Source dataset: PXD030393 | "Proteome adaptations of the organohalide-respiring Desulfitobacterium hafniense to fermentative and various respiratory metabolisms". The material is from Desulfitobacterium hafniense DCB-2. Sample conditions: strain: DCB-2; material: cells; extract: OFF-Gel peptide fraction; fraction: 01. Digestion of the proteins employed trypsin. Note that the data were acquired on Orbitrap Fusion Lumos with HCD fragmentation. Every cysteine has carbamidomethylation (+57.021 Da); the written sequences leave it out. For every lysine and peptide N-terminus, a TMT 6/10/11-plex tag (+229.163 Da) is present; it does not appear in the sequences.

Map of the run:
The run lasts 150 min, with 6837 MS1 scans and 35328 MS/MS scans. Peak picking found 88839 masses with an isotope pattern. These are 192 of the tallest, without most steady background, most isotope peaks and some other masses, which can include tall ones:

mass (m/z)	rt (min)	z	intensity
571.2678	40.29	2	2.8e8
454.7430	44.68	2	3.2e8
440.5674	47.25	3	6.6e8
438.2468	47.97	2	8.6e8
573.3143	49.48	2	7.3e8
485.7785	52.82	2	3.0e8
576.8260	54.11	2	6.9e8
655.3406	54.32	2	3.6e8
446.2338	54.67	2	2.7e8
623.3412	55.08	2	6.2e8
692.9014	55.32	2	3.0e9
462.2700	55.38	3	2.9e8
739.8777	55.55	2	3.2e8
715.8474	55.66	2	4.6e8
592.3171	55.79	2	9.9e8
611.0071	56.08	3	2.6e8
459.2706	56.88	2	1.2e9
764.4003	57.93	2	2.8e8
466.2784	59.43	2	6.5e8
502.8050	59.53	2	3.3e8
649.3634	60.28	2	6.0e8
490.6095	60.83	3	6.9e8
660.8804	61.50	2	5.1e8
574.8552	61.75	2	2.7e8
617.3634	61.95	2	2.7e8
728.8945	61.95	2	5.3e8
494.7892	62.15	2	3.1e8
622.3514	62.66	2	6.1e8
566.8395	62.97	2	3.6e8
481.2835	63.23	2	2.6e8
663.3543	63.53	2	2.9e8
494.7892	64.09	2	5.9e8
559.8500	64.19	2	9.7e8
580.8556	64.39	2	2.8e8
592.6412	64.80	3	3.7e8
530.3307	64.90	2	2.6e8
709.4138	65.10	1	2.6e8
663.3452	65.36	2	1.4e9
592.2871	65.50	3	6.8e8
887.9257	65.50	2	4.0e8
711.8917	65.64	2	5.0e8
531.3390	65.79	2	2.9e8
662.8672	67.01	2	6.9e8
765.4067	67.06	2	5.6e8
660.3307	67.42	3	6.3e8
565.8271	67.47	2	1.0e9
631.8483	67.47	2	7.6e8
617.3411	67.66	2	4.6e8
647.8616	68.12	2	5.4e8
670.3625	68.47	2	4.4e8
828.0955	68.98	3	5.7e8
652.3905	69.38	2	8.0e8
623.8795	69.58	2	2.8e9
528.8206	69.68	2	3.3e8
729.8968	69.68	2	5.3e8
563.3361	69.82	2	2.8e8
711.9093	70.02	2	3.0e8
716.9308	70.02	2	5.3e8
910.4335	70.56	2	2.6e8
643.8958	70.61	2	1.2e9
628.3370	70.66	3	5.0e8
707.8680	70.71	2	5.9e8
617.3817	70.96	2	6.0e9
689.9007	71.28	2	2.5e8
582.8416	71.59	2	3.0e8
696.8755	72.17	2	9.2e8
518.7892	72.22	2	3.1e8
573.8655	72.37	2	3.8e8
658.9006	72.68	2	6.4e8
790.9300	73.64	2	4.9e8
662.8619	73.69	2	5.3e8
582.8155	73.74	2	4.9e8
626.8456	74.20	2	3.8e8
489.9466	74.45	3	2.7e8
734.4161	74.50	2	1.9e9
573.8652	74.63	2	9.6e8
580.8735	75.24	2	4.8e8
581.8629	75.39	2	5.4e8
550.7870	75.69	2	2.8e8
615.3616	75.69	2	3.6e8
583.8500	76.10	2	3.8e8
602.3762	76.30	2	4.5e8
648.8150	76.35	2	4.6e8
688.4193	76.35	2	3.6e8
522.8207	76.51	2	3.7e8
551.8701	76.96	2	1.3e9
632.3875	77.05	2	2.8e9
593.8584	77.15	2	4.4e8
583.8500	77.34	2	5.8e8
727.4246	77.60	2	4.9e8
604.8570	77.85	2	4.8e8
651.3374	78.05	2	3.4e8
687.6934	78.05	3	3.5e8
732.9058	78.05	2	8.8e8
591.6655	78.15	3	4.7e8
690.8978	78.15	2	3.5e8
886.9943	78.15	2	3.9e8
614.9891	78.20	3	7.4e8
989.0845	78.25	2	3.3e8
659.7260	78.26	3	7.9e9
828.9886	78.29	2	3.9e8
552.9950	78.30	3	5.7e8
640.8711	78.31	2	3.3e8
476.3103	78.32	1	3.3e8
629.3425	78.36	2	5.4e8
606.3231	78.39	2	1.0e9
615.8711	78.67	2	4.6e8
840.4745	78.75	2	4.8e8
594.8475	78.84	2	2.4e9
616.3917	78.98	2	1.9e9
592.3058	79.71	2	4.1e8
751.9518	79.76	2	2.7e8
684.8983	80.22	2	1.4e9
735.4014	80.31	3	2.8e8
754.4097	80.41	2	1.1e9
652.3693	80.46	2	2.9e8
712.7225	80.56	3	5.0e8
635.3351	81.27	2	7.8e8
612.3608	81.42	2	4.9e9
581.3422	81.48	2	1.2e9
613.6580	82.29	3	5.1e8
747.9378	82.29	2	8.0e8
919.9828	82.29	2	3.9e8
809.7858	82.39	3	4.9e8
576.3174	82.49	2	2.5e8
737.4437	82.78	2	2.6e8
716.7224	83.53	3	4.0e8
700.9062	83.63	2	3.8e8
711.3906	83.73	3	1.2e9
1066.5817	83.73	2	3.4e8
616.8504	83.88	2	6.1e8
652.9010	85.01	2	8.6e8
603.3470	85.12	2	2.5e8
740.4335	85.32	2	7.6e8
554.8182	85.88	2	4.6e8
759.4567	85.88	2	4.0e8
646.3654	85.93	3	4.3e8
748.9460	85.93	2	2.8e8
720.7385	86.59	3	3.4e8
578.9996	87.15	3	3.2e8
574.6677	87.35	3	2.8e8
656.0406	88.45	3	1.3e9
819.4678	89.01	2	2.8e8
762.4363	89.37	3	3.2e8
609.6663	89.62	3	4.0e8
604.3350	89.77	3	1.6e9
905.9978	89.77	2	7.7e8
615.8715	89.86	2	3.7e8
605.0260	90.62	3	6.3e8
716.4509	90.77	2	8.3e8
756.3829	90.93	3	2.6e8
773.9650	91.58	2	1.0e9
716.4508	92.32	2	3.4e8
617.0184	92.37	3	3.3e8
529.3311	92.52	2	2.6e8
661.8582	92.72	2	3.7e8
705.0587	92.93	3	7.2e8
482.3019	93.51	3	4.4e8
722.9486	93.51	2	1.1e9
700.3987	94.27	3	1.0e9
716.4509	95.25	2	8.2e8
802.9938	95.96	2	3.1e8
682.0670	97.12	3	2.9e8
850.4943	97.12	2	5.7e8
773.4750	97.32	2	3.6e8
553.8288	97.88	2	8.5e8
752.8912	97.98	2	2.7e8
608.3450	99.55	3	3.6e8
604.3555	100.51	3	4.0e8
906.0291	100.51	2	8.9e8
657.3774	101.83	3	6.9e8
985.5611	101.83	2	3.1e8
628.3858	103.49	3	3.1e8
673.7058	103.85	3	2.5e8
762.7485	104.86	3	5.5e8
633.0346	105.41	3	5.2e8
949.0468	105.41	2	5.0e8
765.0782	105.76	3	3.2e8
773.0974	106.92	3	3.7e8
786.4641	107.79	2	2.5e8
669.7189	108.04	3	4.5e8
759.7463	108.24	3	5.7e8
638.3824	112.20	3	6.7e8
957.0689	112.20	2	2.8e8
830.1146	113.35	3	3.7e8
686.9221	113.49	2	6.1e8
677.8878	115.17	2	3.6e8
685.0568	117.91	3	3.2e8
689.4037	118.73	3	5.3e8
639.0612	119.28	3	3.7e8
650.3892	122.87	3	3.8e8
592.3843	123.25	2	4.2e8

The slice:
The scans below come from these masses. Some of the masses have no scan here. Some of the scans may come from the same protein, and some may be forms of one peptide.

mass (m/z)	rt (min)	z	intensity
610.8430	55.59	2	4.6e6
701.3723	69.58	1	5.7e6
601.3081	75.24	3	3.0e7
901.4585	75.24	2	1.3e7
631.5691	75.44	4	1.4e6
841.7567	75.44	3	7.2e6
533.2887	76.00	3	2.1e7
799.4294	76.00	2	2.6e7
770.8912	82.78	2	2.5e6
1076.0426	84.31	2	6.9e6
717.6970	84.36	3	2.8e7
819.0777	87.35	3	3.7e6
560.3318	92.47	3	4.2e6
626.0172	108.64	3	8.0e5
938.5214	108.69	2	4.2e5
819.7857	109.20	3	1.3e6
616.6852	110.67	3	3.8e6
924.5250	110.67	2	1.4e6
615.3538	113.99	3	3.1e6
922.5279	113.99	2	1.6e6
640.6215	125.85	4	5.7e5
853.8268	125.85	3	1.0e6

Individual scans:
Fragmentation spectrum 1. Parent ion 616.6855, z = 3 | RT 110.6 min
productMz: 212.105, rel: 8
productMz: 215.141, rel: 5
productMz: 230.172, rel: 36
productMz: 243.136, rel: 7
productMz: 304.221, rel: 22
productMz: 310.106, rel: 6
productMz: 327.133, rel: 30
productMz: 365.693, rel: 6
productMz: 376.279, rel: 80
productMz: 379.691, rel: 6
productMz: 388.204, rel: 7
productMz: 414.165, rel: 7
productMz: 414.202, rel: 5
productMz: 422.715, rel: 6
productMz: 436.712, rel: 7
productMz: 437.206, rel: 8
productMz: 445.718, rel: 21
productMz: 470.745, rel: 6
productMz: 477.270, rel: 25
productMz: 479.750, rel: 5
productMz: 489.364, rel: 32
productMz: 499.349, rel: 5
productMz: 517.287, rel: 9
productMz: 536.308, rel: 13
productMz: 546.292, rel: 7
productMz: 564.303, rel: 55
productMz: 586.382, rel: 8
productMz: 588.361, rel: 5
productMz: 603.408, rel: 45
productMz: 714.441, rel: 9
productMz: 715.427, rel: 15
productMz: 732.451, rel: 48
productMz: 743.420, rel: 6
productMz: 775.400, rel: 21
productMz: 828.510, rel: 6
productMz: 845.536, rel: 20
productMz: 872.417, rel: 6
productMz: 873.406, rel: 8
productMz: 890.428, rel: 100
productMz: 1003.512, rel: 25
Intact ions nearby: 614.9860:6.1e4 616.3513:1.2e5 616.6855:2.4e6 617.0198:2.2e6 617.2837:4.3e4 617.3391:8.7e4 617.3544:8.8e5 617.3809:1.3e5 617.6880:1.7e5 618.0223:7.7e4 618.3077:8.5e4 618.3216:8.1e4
Assigned peaks:
376.279,y1 +K
489.364,y2 +L
603.408,y3 +N
732.451,y4 +E
845.536,y5 +L
477.270,b2 +GW(+3.99)
564.303,b3 +S
775.400,b5 +PN
890.428,b6 +D
1003.512,b7 +L
586.382,y3-NH3
714.441,y4-H2O
715.427,y4-NH3
828.510,y5-NH3
546.292,b3-H2O
872.417,b6-H2O
873.406,b6-NH3
536.308,a3
212.105,internal-PN
215.141,internal-LE-CO
243.136,internal-LE
327.133,internal-PND
414.165,internal-SPND
230.172,tag ion
Assignment: GW(+3.99)SPNDLLENLK (confidence 90%)

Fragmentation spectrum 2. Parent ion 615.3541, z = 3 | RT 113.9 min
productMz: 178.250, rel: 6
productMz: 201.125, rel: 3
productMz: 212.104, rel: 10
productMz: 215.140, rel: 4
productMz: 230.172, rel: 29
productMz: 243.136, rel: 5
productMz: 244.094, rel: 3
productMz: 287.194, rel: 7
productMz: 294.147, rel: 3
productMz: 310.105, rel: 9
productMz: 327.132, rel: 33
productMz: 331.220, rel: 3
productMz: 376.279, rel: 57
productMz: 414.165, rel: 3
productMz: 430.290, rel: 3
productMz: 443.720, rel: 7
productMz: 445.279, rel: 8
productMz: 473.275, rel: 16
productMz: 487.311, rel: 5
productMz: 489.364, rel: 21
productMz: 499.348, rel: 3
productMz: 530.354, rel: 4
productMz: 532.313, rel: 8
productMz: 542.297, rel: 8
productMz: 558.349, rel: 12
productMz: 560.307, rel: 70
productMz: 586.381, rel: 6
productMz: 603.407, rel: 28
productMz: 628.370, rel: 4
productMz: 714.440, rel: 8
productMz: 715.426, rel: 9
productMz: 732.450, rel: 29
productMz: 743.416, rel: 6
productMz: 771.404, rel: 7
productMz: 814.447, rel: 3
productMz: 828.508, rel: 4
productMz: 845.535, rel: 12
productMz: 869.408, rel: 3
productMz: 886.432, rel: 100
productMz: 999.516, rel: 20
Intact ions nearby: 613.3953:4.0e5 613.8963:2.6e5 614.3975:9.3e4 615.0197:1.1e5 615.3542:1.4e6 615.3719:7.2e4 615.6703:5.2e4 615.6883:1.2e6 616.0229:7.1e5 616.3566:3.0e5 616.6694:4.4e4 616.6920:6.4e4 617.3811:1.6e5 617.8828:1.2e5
Relative to scan 1, the neutral mass is about 3.99 Da lighter. Recurring here: that scan's y1, y2, y3, y4 and y5. Moved by the same mass: that scan's b2 to 473.275, b3 to 560.307, b5 to 771.404, b6 to 886.432, b7 to 999.516.
Assigned peaks:
376.279,y1 +K
489.364,y2 +L
603.407,y3 +N
732.450,y4 +E
845.535,y5 +L
287.194,b1 +G
473.275,b2 +W
560.307,b3 +S
771.404,b5 +PN
886.432,b6 +D
999.516,b7 +L
586.381,y3-NH3
714.440,y4-H2O
715.426,y4-NH3
828.508,y5-NH3
542.297,b3-H2O
869.408,b6-NH3
445.279,a2
532.313,a3
212.104,internal-PN
215.140,internal-LE-CO
243.136,internal-LE
244.094,internal-EN
327.132,internal-PND
414.165,internal-SPND
230.172,tag ion
Assignment: GWSPNDLLENLK (confidence 99%)

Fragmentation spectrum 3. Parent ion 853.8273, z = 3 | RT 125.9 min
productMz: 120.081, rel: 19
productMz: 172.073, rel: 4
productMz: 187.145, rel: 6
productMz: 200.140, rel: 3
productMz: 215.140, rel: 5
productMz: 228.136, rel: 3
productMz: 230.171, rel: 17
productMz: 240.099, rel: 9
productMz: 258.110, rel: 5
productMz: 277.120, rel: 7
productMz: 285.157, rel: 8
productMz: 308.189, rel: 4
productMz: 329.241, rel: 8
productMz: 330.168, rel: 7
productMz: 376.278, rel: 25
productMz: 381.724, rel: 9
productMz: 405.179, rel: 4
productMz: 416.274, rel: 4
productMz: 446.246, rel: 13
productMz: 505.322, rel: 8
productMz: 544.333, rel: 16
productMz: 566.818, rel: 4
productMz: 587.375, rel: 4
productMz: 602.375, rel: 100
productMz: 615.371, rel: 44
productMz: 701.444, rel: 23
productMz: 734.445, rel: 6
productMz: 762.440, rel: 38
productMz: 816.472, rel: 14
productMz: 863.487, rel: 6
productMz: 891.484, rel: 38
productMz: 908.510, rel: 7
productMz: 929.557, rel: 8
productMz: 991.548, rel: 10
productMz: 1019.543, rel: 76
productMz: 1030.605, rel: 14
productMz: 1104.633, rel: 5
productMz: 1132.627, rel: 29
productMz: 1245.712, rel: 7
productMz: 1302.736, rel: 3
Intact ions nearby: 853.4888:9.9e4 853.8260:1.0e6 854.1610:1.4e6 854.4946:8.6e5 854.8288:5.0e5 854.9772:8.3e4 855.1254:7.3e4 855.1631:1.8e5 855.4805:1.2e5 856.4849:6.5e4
Assigned peaks:
376.278,y1 +K
505.322,y2 +E
602.375,y3 +P
701.444,y4 +V
816.472,y5 +D
929.557,y6 +L
1030.605,y7 +T
329.241,b1 +V
416.274,b2 +S
544.333,b3 +Q
615.371,b4 +A
762.440,b5 +F
891.484,b6 +E
1019.543,b7 +Q
1132.627,b8 +I
1245.712,b9 +I
1302.736,b10 +G
587.375,a4
734.445,a5
863.487,a6
991.548,a7
1104.633,a8
172.073,internal-GN
187.145,internal-IT-CO
200.140,internal-NI-CO
215.140,internal-IT
228.136,internal-NI
240.099,internal-EQ-H2O
258.110,internal-EQ
277.120,internal-FE
285.157,internal-IGN
330.168,internal-TLD
405.179,internal-FEQ
120.081,F immonium
230.171,tag ion
Assignment: VSQAFEQIIGNITLDVPEK (confidence 99%)

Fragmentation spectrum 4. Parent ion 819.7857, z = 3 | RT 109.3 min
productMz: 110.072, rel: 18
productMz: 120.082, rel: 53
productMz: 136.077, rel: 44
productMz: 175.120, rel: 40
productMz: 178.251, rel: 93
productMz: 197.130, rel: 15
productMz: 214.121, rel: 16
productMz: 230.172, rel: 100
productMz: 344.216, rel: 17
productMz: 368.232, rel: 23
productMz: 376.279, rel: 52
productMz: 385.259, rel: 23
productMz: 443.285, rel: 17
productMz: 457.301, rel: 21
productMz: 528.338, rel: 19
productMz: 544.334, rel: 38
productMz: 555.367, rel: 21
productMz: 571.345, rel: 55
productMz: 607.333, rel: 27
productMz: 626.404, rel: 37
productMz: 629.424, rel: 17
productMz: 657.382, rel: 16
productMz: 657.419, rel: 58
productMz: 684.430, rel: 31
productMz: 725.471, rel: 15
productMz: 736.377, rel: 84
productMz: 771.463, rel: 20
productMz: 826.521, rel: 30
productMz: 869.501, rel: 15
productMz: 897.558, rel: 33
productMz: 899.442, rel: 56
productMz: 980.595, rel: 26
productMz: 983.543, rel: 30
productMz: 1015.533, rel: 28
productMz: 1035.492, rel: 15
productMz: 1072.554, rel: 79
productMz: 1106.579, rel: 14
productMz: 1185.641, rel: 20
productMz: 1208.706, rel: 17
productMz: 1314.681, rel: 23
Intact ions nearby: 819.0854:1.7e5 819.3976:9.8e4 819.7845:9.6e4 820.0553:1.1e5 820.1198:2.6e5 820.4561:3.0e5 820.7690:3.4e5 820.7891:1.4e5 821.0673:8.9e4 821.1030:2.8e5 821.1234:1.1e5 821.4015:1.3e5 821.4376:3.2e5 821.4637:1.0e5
Assigned peaks:
175.120,y1 +R
385.259,y3 +PL
555.367,y5 +GL
626.404,y6 +A
725.471,y7 +V
826.521,y8 +T
897.558,y9 +A
344.216,b1 +N
443.285,b2 +V
571.345,b3 +Q
684.430,b4 +L
771.463,b5 +S
1015.533,b7 +ED
1072.554,b8 +G
1185.641,b9 +L
1314.681,b10 +E
368.232,y3-NH3
980.595,y10-CH4SO
1208.706,y12-CH4SO
230.172,tag ion
Assignment: NVQLSEDGLEVM(+15.99)ATVAGLPLR (confidence 99%)

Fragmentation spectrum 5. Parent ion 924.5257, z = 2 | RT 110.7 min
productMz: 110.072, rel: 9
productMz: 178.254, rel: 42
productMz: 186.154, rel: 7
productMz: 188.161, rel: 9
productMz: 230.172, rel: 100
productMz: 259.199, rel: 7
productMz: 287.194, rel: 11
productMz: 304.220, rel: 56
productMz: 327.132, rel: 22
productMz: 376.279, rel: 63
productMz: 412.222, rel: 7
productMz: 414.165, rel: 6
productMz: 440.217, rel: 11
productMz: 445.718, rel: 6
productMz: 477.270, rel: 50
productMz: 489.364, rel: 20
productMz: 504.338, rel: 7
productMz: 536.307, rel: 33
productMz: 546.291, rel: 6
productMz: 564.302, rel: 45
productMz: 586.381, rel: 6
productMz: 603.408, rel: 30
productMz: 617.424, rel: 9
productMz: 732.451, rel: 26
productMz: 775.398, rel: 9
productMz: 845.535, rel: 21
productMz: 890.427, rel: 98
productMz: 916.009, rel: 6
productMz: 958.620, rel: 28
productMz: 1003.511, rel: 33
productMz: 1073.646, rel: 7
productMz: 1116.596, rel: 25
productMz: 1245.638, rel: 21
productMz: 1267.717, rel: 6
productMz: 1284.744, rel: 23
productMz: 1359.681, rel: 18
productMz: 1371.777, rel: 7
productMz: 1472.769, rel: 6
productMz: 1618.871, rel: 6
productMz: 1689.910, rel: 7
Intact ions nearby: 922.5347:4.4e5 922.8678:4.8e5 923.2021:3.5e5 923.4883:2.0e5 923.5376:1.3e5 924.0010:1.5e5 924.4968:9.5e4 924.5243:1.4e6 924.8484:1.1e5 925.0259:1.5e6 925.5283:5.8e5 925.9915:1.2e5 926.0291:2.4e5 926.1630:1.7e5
Same neutral mass as scan 1, at another charge and at about the same time. The peaks in common include that scan's b5, b6, b7, y1, y2, y3, y4 and y5.
Assigned peaks:
376.279,y1 +K
489.364,y2 +L
603.408,y3 +N
732.451,y4 +E
845.535,y5 +L
958.620,y6 +L
1073.646,y7 +D
1284.744,y9 +PN
1371.777,y10 +S
287.194,b1 +G
477.270,b2 +W(+3.99)
564.302,b3 +S
775.398,b5 +PN
890.427,b6 +D
1003.511,b7 +L
1116.596,b8 +L
1245.638,b9 +E
1359.681,b10 +N
1472.769,b11 +L
586.381,y3-NH3
1267.717,y9-NH3
546.291,b3-H2O
259.199,a1
536.307,a3
916.009,p-NH3²⁺
327.132,internal-PND
414.165,internal-SPND
440.217,internal-PNDL
230.172,tag ion
Assignment: GW(+3.99)SPNDLLENLK (confidence 90%)

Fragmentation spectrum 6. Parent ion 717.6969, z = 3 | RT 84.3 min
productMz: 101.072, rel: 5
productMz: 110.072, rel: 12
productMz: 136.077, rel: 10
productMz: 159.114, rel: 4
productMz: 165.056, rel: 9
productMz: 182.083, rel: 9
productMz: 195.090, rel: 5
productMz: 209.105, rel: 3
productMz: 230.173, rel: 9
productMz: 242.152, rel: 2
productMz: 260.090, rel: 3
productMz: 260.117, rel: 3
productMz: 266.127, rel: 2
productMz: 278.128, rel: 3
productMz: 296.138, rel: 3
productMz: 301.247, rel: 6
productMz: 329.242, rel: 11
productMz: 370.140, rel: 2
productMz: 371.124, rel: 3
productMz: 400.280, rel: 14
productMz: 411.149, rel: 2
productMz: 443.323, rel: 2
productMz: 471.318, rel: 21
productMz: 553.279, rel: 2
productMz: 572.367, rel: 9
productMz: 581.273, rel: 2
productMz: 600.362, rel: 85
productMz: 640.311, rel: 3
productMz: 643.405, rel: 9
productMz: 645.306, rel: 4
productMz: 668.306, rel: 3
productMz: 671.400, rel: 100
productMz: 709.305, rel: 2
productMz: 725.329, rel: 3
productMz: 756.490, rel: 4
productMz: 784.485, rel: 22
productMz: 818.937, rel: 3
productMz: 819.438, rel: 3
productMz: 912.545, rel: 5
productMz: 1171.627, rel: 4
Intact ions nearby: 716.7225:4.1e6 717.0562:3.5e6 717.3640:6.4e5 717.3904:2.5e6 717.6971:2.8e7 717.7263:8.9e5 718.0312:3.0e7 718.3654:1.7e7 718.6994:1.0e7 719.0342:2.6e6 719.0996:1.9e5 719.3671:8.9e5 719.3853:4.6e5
Assigned peaks:
182.083,y1 +Y
709.305,y6
329.242,b1 +V
400.280,b2 +A
471.318,b3 +A
600.362,b4 +E
671.400,b5 +A
784.485,b6 +I
912.545,b7 +Q
1171.627,b10 +SGD
818.937,b15²⁺
645.306,y6-CH4SO
301.247,a1
443.323,a3
572.367,a4
643.405,a5
756.490,a6
195.090,internal-HG
209.105,internal-AH
242.152,internal-IQ
260.090,internal-SGD
266.127,internal-AHG
278.128,internal-SAH-H2O
296.138,internal-SAH
101.072,Q immonium
110.072,H immonium
136.077,Y immonium
230.173,tag ion
819.438,b15²⁺ M+1
Assignment: VAAEAIQSGDLSAHGM(+15.99)SVY (confidence 95%)

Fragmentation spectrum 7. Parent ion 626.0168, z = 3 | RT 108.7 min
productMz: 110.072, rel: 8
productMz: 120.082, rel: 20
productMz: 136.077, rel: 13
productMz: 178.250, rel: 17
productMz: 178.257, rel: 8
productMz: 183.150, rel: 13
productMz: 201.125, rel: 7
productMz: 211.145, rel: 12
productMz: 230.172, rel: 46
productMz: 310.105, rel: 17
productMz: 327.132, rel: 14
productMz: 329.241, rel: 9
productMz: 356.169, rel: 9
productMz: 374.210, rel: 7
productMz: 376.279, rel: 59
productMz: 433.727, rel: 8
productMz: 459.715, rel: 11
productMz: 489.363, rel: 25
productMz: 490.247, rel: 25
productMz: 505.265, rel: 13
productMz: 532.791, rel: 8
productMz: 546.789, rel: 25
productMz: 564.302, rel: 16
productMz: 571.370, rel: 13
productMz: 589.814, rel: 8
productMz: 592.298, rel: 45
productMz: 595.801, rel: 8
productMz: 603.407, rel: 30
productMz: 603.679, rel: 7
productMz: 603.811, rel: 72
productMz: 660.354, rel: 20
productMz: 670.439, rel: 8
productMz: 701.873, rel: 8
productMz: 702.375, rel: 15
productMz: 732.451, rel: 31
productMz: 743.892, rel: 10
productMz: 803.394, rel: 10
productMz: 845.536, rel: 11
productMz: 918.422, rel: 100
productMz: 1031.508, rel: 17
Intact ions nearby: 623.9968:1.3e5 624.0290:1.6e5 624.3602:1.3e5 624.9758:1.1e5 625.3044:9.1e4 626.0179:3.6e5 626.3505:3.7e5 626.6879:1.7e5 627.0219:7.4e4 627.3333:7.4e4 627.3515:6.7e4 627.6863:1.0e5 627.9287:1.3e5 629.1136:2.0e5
Compared with scan 2, this peptide measures about 31.99 Da heavier. The peaks in common include scan 2's y1, y2, y3, y4 and y5. Shifted by that mass: scan 2's b2 to 505.265, b3 to 592.298, b5 to 803.394, b6 to 918.422, b7 to 1031.508.
Assigned peaks:
376.279,y1 +K
489.363,y2 +L
603.407,y3 +N
732.451,y4 +E
845.536,y5 +L
505.265,b2 +GW(+31.99)
592.298,b3 +S
803.394,b5 +PN
918.422,b6 +D
1031.508,b7 +L
564.302,a3
327.132,internal-PND
230.172,tag ion
Assignment: GW(+31.99)SPNDLLENLK (confidence 90%)

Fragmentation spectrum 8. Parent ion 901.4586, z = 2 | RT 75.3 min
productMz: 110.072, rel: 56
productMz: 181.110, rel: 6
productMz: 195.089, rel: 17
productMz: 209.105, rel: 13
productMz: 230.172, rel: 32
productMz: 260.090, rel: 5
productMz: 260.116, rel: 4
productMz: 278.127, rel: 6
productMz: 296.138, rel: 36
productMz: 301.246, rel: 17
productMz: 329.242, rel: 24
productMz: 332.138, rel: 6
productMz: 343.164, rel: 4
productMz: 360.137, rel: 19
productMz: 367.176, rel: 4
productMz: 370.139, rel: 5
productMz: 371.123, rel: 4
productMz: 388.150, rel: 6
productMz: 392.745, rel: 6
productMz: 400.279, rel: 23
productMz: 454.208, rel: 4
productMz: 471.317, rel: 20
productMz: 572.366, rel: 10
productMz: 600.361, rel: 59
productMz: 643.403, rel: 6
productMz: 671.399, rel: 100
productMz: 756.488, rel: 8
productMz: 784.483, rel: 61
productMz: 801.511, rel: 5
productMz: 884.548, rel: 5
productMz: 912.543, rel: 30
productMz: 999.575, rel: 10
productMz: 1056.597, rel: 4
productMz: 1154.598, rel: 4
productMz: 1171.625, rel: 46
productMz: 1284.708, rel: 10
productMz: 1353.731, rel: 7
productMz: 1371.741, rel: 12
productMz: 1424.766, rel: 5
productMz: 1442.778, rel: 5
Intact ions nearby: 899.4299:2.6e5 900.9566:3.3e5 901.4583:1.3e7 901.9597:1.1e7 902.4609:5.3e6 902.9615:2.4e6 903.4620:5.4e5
Compared with scan 6, the neutral mass is about 349.17 Da lighter. Shared peaks include that scan's b1, b2, b3, b4, b5, b6, b7 and b10. Shifted by that mass: that scan's y6 to 360.137 (y3 here).
Assigned peaks:
360.137,y3 +H(+15.99)GM
329.242,b1 +V
400.279,b2 +A
471.317,b3 +A
600.361,b4 +E
671.399,b5 +A
784.483,b6 +I
912.543,b7 +Q
999.575,b8 +S
1056.597,b9 +G
1171.625,b10 +D
1284.708,b11 +L
1371.741,b12 +S
1442.778,b13 +A
1154.598,b10-NH3
1353.731,b12-H2O
1424.766,b13-H2O
301.246,a1
572.366,a4
643.403,a5
756.488,a6
884.548,a7
260.090,internal-SGD
343.164,internal-AAEA
388.150,internal-QSGD
110.072,H immonium
230.172,tag ion
Assignment: VAAEAIQSGDLSAH(+15.99)GM (confidence 90%); alternatively VAAEAIQSGDLSAHGM(+15.99) (confidence 10%)

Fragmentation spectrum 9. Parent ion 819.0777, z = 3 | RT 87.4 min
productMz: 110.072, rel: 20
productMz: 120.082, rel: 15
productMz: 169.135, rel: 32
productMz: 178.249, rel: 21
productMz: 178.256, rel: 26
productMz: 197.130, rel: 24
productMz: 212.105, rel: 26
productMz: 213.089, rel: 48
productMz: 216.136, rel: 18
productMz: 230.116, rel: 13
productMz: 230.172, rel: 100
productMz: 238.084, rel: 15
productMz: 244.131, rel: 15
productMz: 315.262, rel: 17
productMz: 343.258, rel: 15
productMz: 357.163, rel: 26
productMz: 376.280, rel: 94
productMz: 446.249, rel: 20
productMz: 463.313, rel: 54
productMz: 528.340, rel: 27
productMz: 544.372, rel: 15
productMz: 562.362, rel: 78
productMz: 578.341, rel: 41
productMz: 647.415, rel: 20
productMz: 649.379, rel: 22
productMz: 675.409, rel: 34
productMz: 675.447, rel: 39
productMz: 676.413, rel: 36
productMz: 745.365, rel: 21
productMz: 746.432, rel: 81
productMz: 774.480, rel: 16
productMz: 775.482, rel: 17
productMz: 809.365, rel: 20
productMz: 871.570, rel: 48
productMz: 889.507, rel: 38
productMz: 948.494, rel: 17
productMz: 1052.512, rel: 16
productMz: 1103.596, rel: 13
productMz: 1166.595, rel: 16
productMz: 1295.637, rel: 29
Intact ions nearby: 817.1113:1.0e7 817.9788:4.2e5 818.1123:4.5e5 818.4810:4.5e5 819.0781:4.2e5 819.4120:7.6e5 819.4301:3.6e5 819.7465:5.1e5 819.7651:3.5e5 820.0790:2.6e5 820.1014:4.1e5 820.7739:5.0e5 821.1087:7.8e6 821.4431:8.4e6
Assigned peaks:
376.280,y1 +K
562.362,y2 +W
675.447,y3 +I
871.570,y5 +PV
446.249,b2 +SE
809.365,b5 +M(+15.99)TD
745.365,b5-CH4SO
357.163,internal-VCP
230.172,tag ion
Assignment: SEM(+15.99)TDNNSSNVCPVIWK (confidence 90%)

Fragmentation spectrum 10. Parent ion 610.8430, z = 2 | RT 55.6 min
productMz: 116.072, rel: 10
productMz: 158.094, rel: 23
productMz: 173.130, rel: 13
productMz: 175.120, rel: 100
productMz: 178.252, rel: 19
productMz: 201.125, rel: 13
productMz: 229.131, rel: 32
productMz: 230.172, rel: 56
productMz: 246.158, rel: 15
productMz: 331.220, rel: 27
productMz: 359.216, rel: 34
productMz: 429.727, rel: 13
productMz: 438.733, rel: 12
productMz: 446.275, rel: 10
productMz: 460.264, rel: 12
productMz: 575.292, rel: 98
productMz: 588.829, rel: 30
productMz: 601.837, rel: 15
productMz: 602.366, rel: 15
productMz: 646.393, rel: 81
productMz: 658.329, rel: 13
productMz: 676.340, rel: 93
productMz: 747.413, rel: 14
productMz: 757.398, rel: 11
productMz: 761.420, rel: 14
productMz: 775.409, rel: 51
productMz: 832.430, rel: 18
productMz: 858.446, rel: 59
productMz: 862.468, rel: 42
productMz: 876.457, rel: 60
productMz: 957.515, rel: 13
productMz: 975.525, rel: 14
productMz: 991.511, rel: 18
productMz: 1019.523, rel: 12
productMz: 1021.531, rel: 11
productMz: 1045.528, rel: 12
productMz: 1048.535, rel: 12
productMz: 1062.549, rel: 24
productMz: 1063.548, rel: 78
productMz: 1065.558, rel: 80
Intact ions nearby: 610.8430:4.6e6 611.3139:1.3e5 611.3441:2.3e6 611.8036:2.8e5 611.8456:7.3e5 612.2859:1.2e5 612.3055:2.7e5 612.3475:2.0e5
Assigned peaks:
175.120,y1 +R
246.158,y2 +A
446.275,y4 +TV
646.393,y6 +TV
761.420,y7 +D
862.468,y8 +T
359.216,b1 +E
460.264,b2 +T
575.292,b3 +D
676.340,b4 +T
775.409,b5 +V
876.457,b6 +T
975.525,b7 +V
158.094,y1-NH3
229.131,y2-NH3
658.329,b4-H2O
757.398,b5-H2O
858.446,b6-H2O
957.515,b7-H2O
331.220,a1
747.413,a5
601.837,p-H2O²⁺
173.130,internal-TV-CO
201.125,internal-TV
230.172,tag ion
Assignment: ETDTVTVAR (confidence 99%)

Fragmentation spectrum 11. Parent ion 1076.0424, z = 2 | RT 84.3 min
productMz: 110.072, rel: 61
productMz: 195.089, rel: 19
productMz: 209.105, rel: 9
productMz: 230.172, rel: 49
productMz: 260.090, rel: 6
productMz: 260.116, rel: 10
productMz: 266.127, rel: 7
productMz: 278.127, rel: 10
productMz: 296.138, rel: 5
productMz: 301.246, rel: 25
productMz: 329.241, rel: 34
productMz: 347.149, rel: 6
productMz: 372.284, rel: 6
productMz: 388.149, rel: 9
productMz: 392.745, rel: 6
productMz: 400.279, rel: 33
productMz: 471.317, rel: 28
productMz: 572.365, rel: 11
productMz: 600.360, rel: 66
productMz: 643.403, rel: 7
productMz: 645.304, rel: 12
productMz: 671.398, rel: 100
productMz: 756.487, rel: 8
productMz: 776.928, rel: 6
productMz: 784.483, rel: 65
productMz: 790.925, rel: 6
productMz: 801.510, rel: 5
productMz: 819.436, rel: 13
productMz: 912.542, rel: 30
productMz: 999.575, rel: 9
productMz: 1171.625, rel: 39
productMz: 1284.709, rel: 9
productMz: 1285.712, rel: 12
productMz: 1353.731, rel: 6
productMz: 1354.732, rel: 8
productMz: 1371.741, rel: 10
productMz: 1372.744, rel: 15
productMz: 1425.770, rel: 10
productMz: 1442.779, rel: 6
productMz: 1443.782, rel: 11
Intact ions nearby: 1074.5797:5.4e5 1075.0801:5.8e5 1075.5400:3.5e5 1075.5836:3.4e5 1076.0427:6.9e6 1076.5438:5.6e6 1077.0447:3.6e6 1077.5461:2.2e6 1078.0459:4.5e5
Same neutral mass as scan 6, at another charge and at about the same time. The peaks in common include that scan's b1, b2, b3, b4, b5, b6, b7 and b10.
Assigned peaks:
329.241,b1 +V
400.279,b2 +A
471.317,b3 +A
600.360,b4 +E
671.398,b5 +A
784.483,b6 +I
912.542,b7 +Q
999.575,b8 +S
1171.625,b10 +GD
1284.709,b11 +L
1371.741,b12 +S
1442.779,b13 +A
645.304,y6-CH4SO
1353.731,b12-H2O
301.246,a1
372.284,a2
572.365,a4
643.403,a5
756.487,a6
195.089,internal-HG
209.105,internal-AH
260.090,internal-SGD
266.127,internal-AHG
278.127,internal-SAH-H2O
296.138,internal-SAH
388.149,internal-QSGD
110.072,H immonium
230.172,tag ion
1285.712,b11 M+1
1354.732,b12-H2O M+1
1372.744,b12 M+1
Assignment: VAAEAIQSGDLSAHGM(+15.99)SVY (confidence 85%); alternatively VAAEAIQSGDLSAH(+15.99)GMSVY (confidence 10%)

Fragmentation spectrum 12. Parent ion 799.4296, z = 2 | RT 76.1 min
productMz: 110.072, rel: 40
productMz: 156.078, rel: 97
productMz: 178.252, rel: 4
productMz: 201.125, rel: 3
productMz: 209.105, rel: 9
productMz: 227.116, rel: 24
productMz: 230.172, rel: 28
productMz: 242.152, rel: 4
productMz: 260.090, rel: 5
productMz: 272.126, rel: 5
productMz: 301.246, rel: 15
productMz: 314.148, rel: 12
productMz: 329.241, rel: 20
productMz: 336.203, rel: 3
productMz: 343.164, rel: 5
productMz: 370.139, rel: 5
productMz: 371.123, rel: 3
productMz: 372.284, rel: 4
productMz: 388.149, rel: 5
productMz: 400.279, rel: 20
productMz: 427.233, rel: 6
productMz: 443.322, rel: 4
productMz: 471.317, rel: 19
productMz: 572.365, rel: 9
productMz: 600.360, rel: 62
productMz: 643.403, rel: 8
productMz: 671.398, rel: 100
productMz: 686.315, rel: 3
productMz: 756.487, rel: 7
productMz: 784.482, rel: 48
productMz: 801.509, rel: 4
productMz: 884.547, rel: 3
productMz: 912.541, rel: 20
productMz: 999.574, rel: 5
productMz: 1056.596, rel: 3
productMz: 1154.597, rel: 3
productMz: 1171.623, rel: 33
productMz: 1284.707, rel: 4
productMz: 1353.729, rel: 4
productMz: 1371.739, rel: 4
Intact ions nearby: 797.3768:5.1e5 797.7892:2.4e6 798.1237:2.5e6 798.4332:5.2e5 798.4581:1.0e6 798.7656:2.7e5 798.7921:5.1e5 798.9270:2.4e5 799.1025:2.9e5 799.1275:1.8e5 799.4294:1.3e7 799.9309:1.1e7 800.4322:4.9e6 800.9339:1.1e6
Relative to scan 8, the neutral mass is about 204.06 Da lighter. Recurring here: that scan's b5, b6, b7, b8, b9, b10, b11 and b12. Moved by the same mass: that scan's y3 to 156.078 (y1 here).
Assigned peaks:
156.078,y1 +H
227.116,y2 +A
314.148,y3 +S
427.233,y4 +L
686.315,y7 +SGD
329.241,b1 +V
400.279,b2 +A
471.317,b3 +A
600.360,b4 +E
671.398,b5 +A
784.482,b6 +I
912.541,b7 +Q
999.574,b8 +S
1056.596,b9 +G
1171.623,b10 +D
1284.707,b11 +L
1371.739,b12 +S
209.105,y2-H2O
1154.597,b10-NH3
1353.729,b12-H2O
301.246,a1
372.284,a2
443.322,a3
572.365,a4
643.403,a5
756.487,a6
884.547,a7
201.125,internal-LS
242.152,internal-IQ
260.090,internal-SGD
272.126,internal-AAE
343.164,internal-AAEA
388.149,internal-QSGD
110.072,H immonium
230.172,tag ion
Assignment: VAAEAIQSGDLSAH (confidence 99%)

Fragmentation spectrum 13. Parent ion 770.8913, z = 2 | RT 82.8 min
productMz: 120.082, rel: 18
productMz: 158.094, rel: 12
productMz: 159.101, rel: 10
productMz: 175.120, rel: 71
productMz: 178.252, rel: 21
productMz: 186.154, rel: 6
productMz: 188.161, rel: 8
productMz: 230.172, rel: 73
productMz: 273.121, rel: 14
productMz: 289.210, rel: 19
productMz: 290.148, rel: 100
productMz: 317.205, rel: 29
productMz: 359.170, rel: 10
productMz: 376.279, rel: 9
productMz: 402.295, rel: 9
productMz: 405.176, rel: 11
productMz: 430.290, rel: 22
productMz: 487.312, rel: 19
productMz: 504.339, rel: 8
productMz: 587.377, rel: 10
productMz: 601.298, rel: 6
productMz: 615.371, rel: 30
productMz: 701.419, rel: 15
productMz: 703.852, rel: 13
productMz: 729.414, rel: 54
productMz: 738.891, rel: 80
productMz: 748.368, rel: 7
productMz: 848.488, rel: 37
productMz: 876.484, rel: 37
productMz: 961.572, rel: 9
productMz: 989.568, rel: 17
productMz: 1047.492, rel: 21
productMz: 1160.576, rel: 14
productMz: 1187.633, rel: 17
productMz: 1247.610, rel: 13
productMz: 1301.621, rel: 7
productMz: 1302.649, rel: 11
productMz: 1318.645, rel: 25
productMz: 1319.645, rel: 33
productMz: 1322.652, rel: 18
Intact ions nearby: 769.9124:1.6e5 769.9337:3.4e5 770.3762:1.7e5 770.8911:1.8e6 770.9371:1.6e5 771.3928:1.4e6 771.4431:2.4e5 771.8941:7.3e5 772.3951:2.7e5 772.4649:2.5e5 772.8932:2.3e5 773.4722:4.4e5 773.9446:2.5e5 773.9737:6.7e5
Assigned peaks:
175.120,y1 +R
290.148,y2 +D
405.176,y3 +D
317.205,b1 +S
430.290,b2 +L
487.312,b3 +G
615.371,b4 +Q
729.414,b5 +N
876.484,b6 +F
989.568,b7 +L
158.094,y1-NH3
273.121,y2-NH3
601.298,y5-CH4SO
748.368,y6-CH4SO
1047.492,y9-CH4SO
1160.576,y10-CH4SO
1187.633,b9-CH4SO
289.210,a1
402.295,a2
587.377,a4
701.419,a5
848.488,a6
961.572,a7
738.891,p-CH4SO²⁺
120.082,F immonium
230.172,tag ion
Assignment: SLGQNFLM(+15.99)DDR (confidence 99%)

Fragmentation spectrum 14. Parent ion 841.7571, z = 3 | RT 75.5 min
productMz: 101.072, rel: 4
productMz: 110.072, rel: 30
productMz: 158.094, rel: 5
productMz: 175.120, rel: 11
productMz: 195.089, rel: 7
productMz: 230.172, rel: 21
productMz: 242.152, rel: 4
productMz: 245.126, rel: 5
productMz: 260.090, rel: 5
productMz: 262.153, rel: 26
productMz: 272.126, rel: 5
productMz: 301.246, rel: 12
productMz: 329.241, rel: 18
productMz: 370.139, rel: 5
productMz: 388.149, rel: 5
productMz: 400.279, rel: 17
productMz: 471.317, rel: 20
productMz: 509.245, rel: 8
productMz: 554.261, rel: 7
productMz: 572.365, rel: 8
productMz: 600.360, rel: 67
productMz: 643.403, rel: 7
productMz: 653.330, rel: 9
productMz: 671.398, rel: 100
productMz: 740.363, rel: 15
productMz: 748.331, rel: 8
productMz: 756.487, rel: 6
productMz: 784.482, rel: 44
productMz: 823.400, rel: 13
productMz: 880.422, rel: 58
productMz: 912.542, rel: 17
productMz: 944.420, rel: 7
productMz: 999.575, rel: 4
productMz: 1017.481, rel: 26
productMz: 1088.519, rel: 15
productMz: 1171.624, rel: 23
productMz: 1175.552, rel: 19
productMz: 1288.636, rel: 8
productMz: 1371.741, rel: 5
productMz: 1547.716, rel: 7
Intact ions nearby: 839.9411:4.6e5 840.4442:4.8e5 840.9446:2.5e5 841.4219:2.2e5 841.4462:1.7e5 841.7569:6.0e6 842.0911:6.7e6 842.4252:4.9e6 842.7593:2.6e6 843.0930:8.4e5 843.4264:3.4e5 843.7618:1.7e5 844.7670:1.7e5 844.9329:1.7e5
Against scan 11, the neutral mass is about 372.18 Da heavier. Shared peaks include scan 11's b3, b4, b5, b6, b7, b8, b10 and b12.
Assigned peaks:
175.120,y1 +R
262.153,y2 +S
554.261,y4 +YE
653.330,y5 +V
740.363,y6 +S
944.420,y8 +GM(+15.99)
329.241,b1 +V
400.279,b2 +A
471.317,b3 +A
600.360,b4 +E
671.398,b5 +A
784.482,b6 +I
912.542,b7 +Q
999.575,b8 +S
1171.624,b10 +GD
1371.741,b12 +LS
158.094,y1-NH3
245.126,y2-NH3
823.400,y7-CH4SO
880.422,y8-CH4SO
1017.481,y9-CH4SO
1088.519,y10-CH4SO
1175.552,y11-CH4SO
1288.636,y12-CH4SO
1547.716,y15-CH4SO
301.246,a1
572.365,a4
643.403,a5
756.487,a6
195.089,internal-HG
242.152,internal-IQ
260.090,internal-SGD
272.126,internal-AAE
388.149,internal-QSGD
101.072,Q immonium
110.072,H immonium
230.172,tag ion
Assignment: VAAEAIQSGDLSAHGM(+15.99)SVYESR (confidence 99%)

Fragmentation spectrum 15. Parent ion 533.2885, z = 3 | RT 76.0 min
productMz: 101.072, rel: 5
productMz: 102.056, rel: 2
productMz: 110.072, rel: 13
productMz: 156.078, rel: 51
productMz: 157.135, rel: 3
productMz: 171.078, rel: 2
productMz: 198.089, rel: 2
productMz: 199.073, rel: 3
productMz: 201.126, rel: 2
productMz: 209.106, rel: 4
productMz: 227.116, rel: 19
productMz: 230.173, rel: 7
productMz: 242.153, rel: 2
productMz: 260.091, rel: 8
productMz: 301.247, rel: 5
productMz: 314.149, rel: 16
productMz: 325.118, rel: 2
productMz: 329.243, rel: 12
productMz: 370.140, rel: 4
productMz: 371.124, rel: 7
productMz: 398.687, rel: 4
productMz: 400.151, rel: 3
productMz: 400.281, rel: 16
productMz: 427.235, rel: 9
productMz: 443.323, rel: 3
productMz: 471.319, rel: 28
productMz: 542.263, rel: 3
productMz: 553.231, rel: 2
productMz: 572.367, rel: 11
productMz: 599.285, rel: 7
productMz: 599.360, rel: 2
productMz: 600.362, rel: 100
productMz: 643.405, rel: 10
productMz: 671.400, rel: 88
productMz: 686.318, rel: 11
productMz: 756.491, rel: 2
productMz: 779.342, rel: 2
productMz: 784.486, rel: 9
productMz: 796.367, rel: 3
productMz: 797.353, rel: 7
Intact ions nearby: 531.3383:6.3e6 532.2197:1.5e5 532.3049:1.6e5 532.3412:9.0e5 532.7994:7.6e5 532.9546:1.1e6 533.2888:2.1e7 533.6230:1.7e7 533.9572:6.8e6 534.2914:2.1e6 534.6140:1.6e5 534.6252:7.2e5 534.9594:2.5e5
The same neutral mass as scan 12, in a different charge state and at about the same time. Shared peaks include scan 12's b4, b5, b6, y1, y2, y3, y4 and y7.
Assigned peaks:
156.078,y1 +H
227.116,y2 +A
314.149,y3 +S
427.235,y4 +L
542.263,y5 +D
599.285,y6 +G
686.318,y7 +S
329.243,b1 +V
400.281,b2 +A
471.319,b3 +A
600.362,b4 +E
671.400,b5 +A
784.486,b6 +I
209.106,y2-H2O
796.367,y8-H2O
797.353,y8-NH3
398.687,y8-H2O²⁺
301.247,a1
443.323,a3
572.367,a4
643.405,a5
756.491,a6
201.126,internal-LS
242.153,internal-IQ
260.091,internal-SGD
101.072,Q immonium
102.056,E immonium
110.072,H immonium
230.173,tag ion
Assignment: VAAEAIQSGDLSAH (confidence 99%)

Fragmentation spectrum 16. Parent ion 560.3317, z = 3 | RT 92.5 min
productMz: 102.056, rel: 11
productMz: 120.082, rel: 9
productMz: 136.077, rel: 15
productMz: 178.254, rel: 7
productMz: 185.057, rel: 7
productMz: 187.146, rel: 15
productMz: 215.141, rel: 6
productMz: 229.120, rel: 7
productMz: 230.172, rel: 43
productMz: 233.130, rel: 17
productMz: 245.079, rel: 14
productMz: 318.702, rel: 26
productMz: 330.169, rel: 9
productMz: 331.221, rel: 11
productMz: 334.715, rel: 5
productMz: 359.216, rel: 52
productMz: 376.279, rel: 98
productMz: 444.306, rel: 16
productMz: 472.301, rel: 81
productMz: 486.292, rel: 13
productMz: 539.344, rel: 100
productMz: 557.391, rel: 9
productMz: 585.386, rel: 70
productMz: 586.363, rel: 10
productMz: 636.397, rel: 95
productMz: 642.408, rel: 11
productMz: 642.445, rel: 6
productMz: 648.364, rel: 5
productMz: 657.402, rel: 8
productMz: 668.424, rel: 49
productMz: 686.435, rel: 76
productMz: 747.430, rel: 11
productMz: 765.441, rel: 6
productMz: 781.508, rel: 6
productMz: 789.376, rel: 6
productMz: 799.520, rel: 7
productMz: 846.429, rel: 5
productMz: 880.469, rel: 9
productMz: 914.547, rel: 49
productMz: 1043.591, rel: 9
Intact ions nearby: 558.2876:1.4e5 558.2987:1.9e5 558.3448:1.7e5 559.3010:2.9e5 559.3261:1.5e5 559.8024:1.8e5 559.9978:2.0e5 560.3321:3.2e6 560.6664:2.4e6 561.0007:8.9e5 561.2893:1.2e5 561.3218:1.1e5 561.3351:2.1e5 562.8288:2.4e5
Assigned peaks:
376.279,y1 +K
539.344,y2 +Y
636.397,y3 +P
318.702,y3²⁺
765.441,y4 +E
880.469,y5 +D
359.216,b1 +E
472.301,b2 +I
585.386,b3 +I
686.435,b4 +T
799.520,b5 +I
914.547,b6 +D
1043.591,b7 +E
747.430,y4-H2O
668.424,b4-H2O
781.508,b5-H2O
331.221,a1
444.306,a2
557.391,a3
187.146,internal-IT-CO
215.141,internal-IT
229.120,internal-ID
245.079,internal-DE
330.169,internal-TID
102.056,E immonium
136.077,Y immonium
230.172,tag ion
Assignment: EIITIDEPYK (confidence 99%)

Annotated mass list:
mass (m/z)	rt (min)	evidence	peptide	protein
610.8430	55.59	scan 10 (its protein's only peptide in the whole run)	ETDTVTVAR	Uncharacterized protein (B8FNV5) (rests on one peptide)
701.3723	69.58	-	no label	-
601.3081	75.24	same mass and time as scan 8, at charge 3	VAAEAIQSGDLSAH(+15.99)GM (site uncertain)	Electron-transferring-flavoprotein dehydrogenase (B8FX79)
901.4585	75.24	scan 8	VAAEAIQSGDLSAH(+15.99)GM (site uncertain)	Electron-transferring-flavoprotein dehydrogenase (B8FX79)
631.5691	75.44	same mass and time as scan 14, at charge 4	VAAEAIQSGDLSAHGM(+15.99)SVYESR	Electron-transferring-flavoprotein dehydrogenase (B8FX79)
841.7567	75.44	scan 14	VAAEAIQSGDLSAHGM(+15.99)SVYESR	Electron-transferring-flavoprotein dehydrogenase (B8FX79)
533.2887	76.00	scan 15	VAAEAIQSGDLSAH	Electron-transferring-flavoprotein dehydrogenase (B8FX79)
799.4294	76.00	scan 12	VAAEAIQSGDLSAH	Electron-transferring-flavoprotein dehydrogenase (B8FX79)
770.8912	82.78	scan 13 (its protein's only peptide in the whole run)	SLGQNFLM(+15.99)DDR	rsmA (rests on one peptide)
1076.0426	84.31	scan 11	VAAEAIQSGDLSAHGM(+15.99)SVY (site uncertain)	Electron-transferring-flavoprotein dehydrogenase (B8FX79)
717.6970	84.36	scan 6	VAAEAIQSGDLSAHGM(+15.99)SVY	Electron-transferring-flavoprotein dehydrogenase (B8FX79)
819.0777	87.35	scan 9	SEM(+15.99)TDNNSSNVCPVIWK	Flagellar Assembly Protein A N-terminal region domain-containing protein (B8FTL6)
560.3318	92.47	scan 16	EIITIDEPYK	Flagellar Assembly Protein A N-terminal region domain-containing protein (B8FTL6)
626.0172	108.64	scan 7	GW(+31.99)SPNDLLENLK	Electron-transferring-flavoprotein dehydrogenase (B8FX79)
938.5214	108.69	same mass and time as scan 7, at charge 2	GW(+31.99)SPNDLLENLK	Electron-transferring-flavoprotein dehydrogenase (B8FX79)
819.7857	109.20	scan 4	NVQLSEDGLEVM(+15.99)ATVAGLPLR	Flagellar Assembly Protein A N-terminal region domain-containing protein (B8FTL6)
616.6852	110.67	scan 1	GW(+3.99)SPNDLLENLK	Electron-transferring-flavoprotein dehydrogenase (B8FX79)
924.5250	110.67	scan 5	GW(+3.99)SPNDLLENLK	Electron-transferring-flavoprotein dehydrogenase (B8FX79)
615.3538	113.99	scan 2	GWSPNDLLENLK	Electron-transferring-flavoprotein dehydrogenase (B8FX79)
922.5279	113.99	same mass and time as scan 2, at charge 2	GWSPNDLLENLK	Electron-transferring-flavoprotein dehydrogenase (B8FX79)
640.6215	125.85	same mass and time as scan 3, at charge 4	VSQAFEQIIGNITLDVPEK	Flagellar Assembly Protein A N-terminal region domain-containing protein (B8FTL6)
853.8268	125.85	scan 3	VSQAFEQIIGNITLDVPEK	Flagellar Assembly Protein A N-terminal region domain-containing protein (B8FTL6)

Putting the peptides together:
- Scans 1, 2, 5, 6, 7, 8, 11, 12, 14 and 15: 5 peptides of Electron-transferring-flavoprotein dehydrogenase (Dhaf_2774, B8FX79). These scans cover residues 248-259 and 328-349 of its 430 residues.
- Scans 3, 4, 9 and 16: 4 peptides of Flagellar Assembly Protein A N-terminal region domain-containing protein (Dhaf_4099, B8FTL6). These scans cover residues 8-24, 254-274, 461-479 and 571-580 of its 598 residues.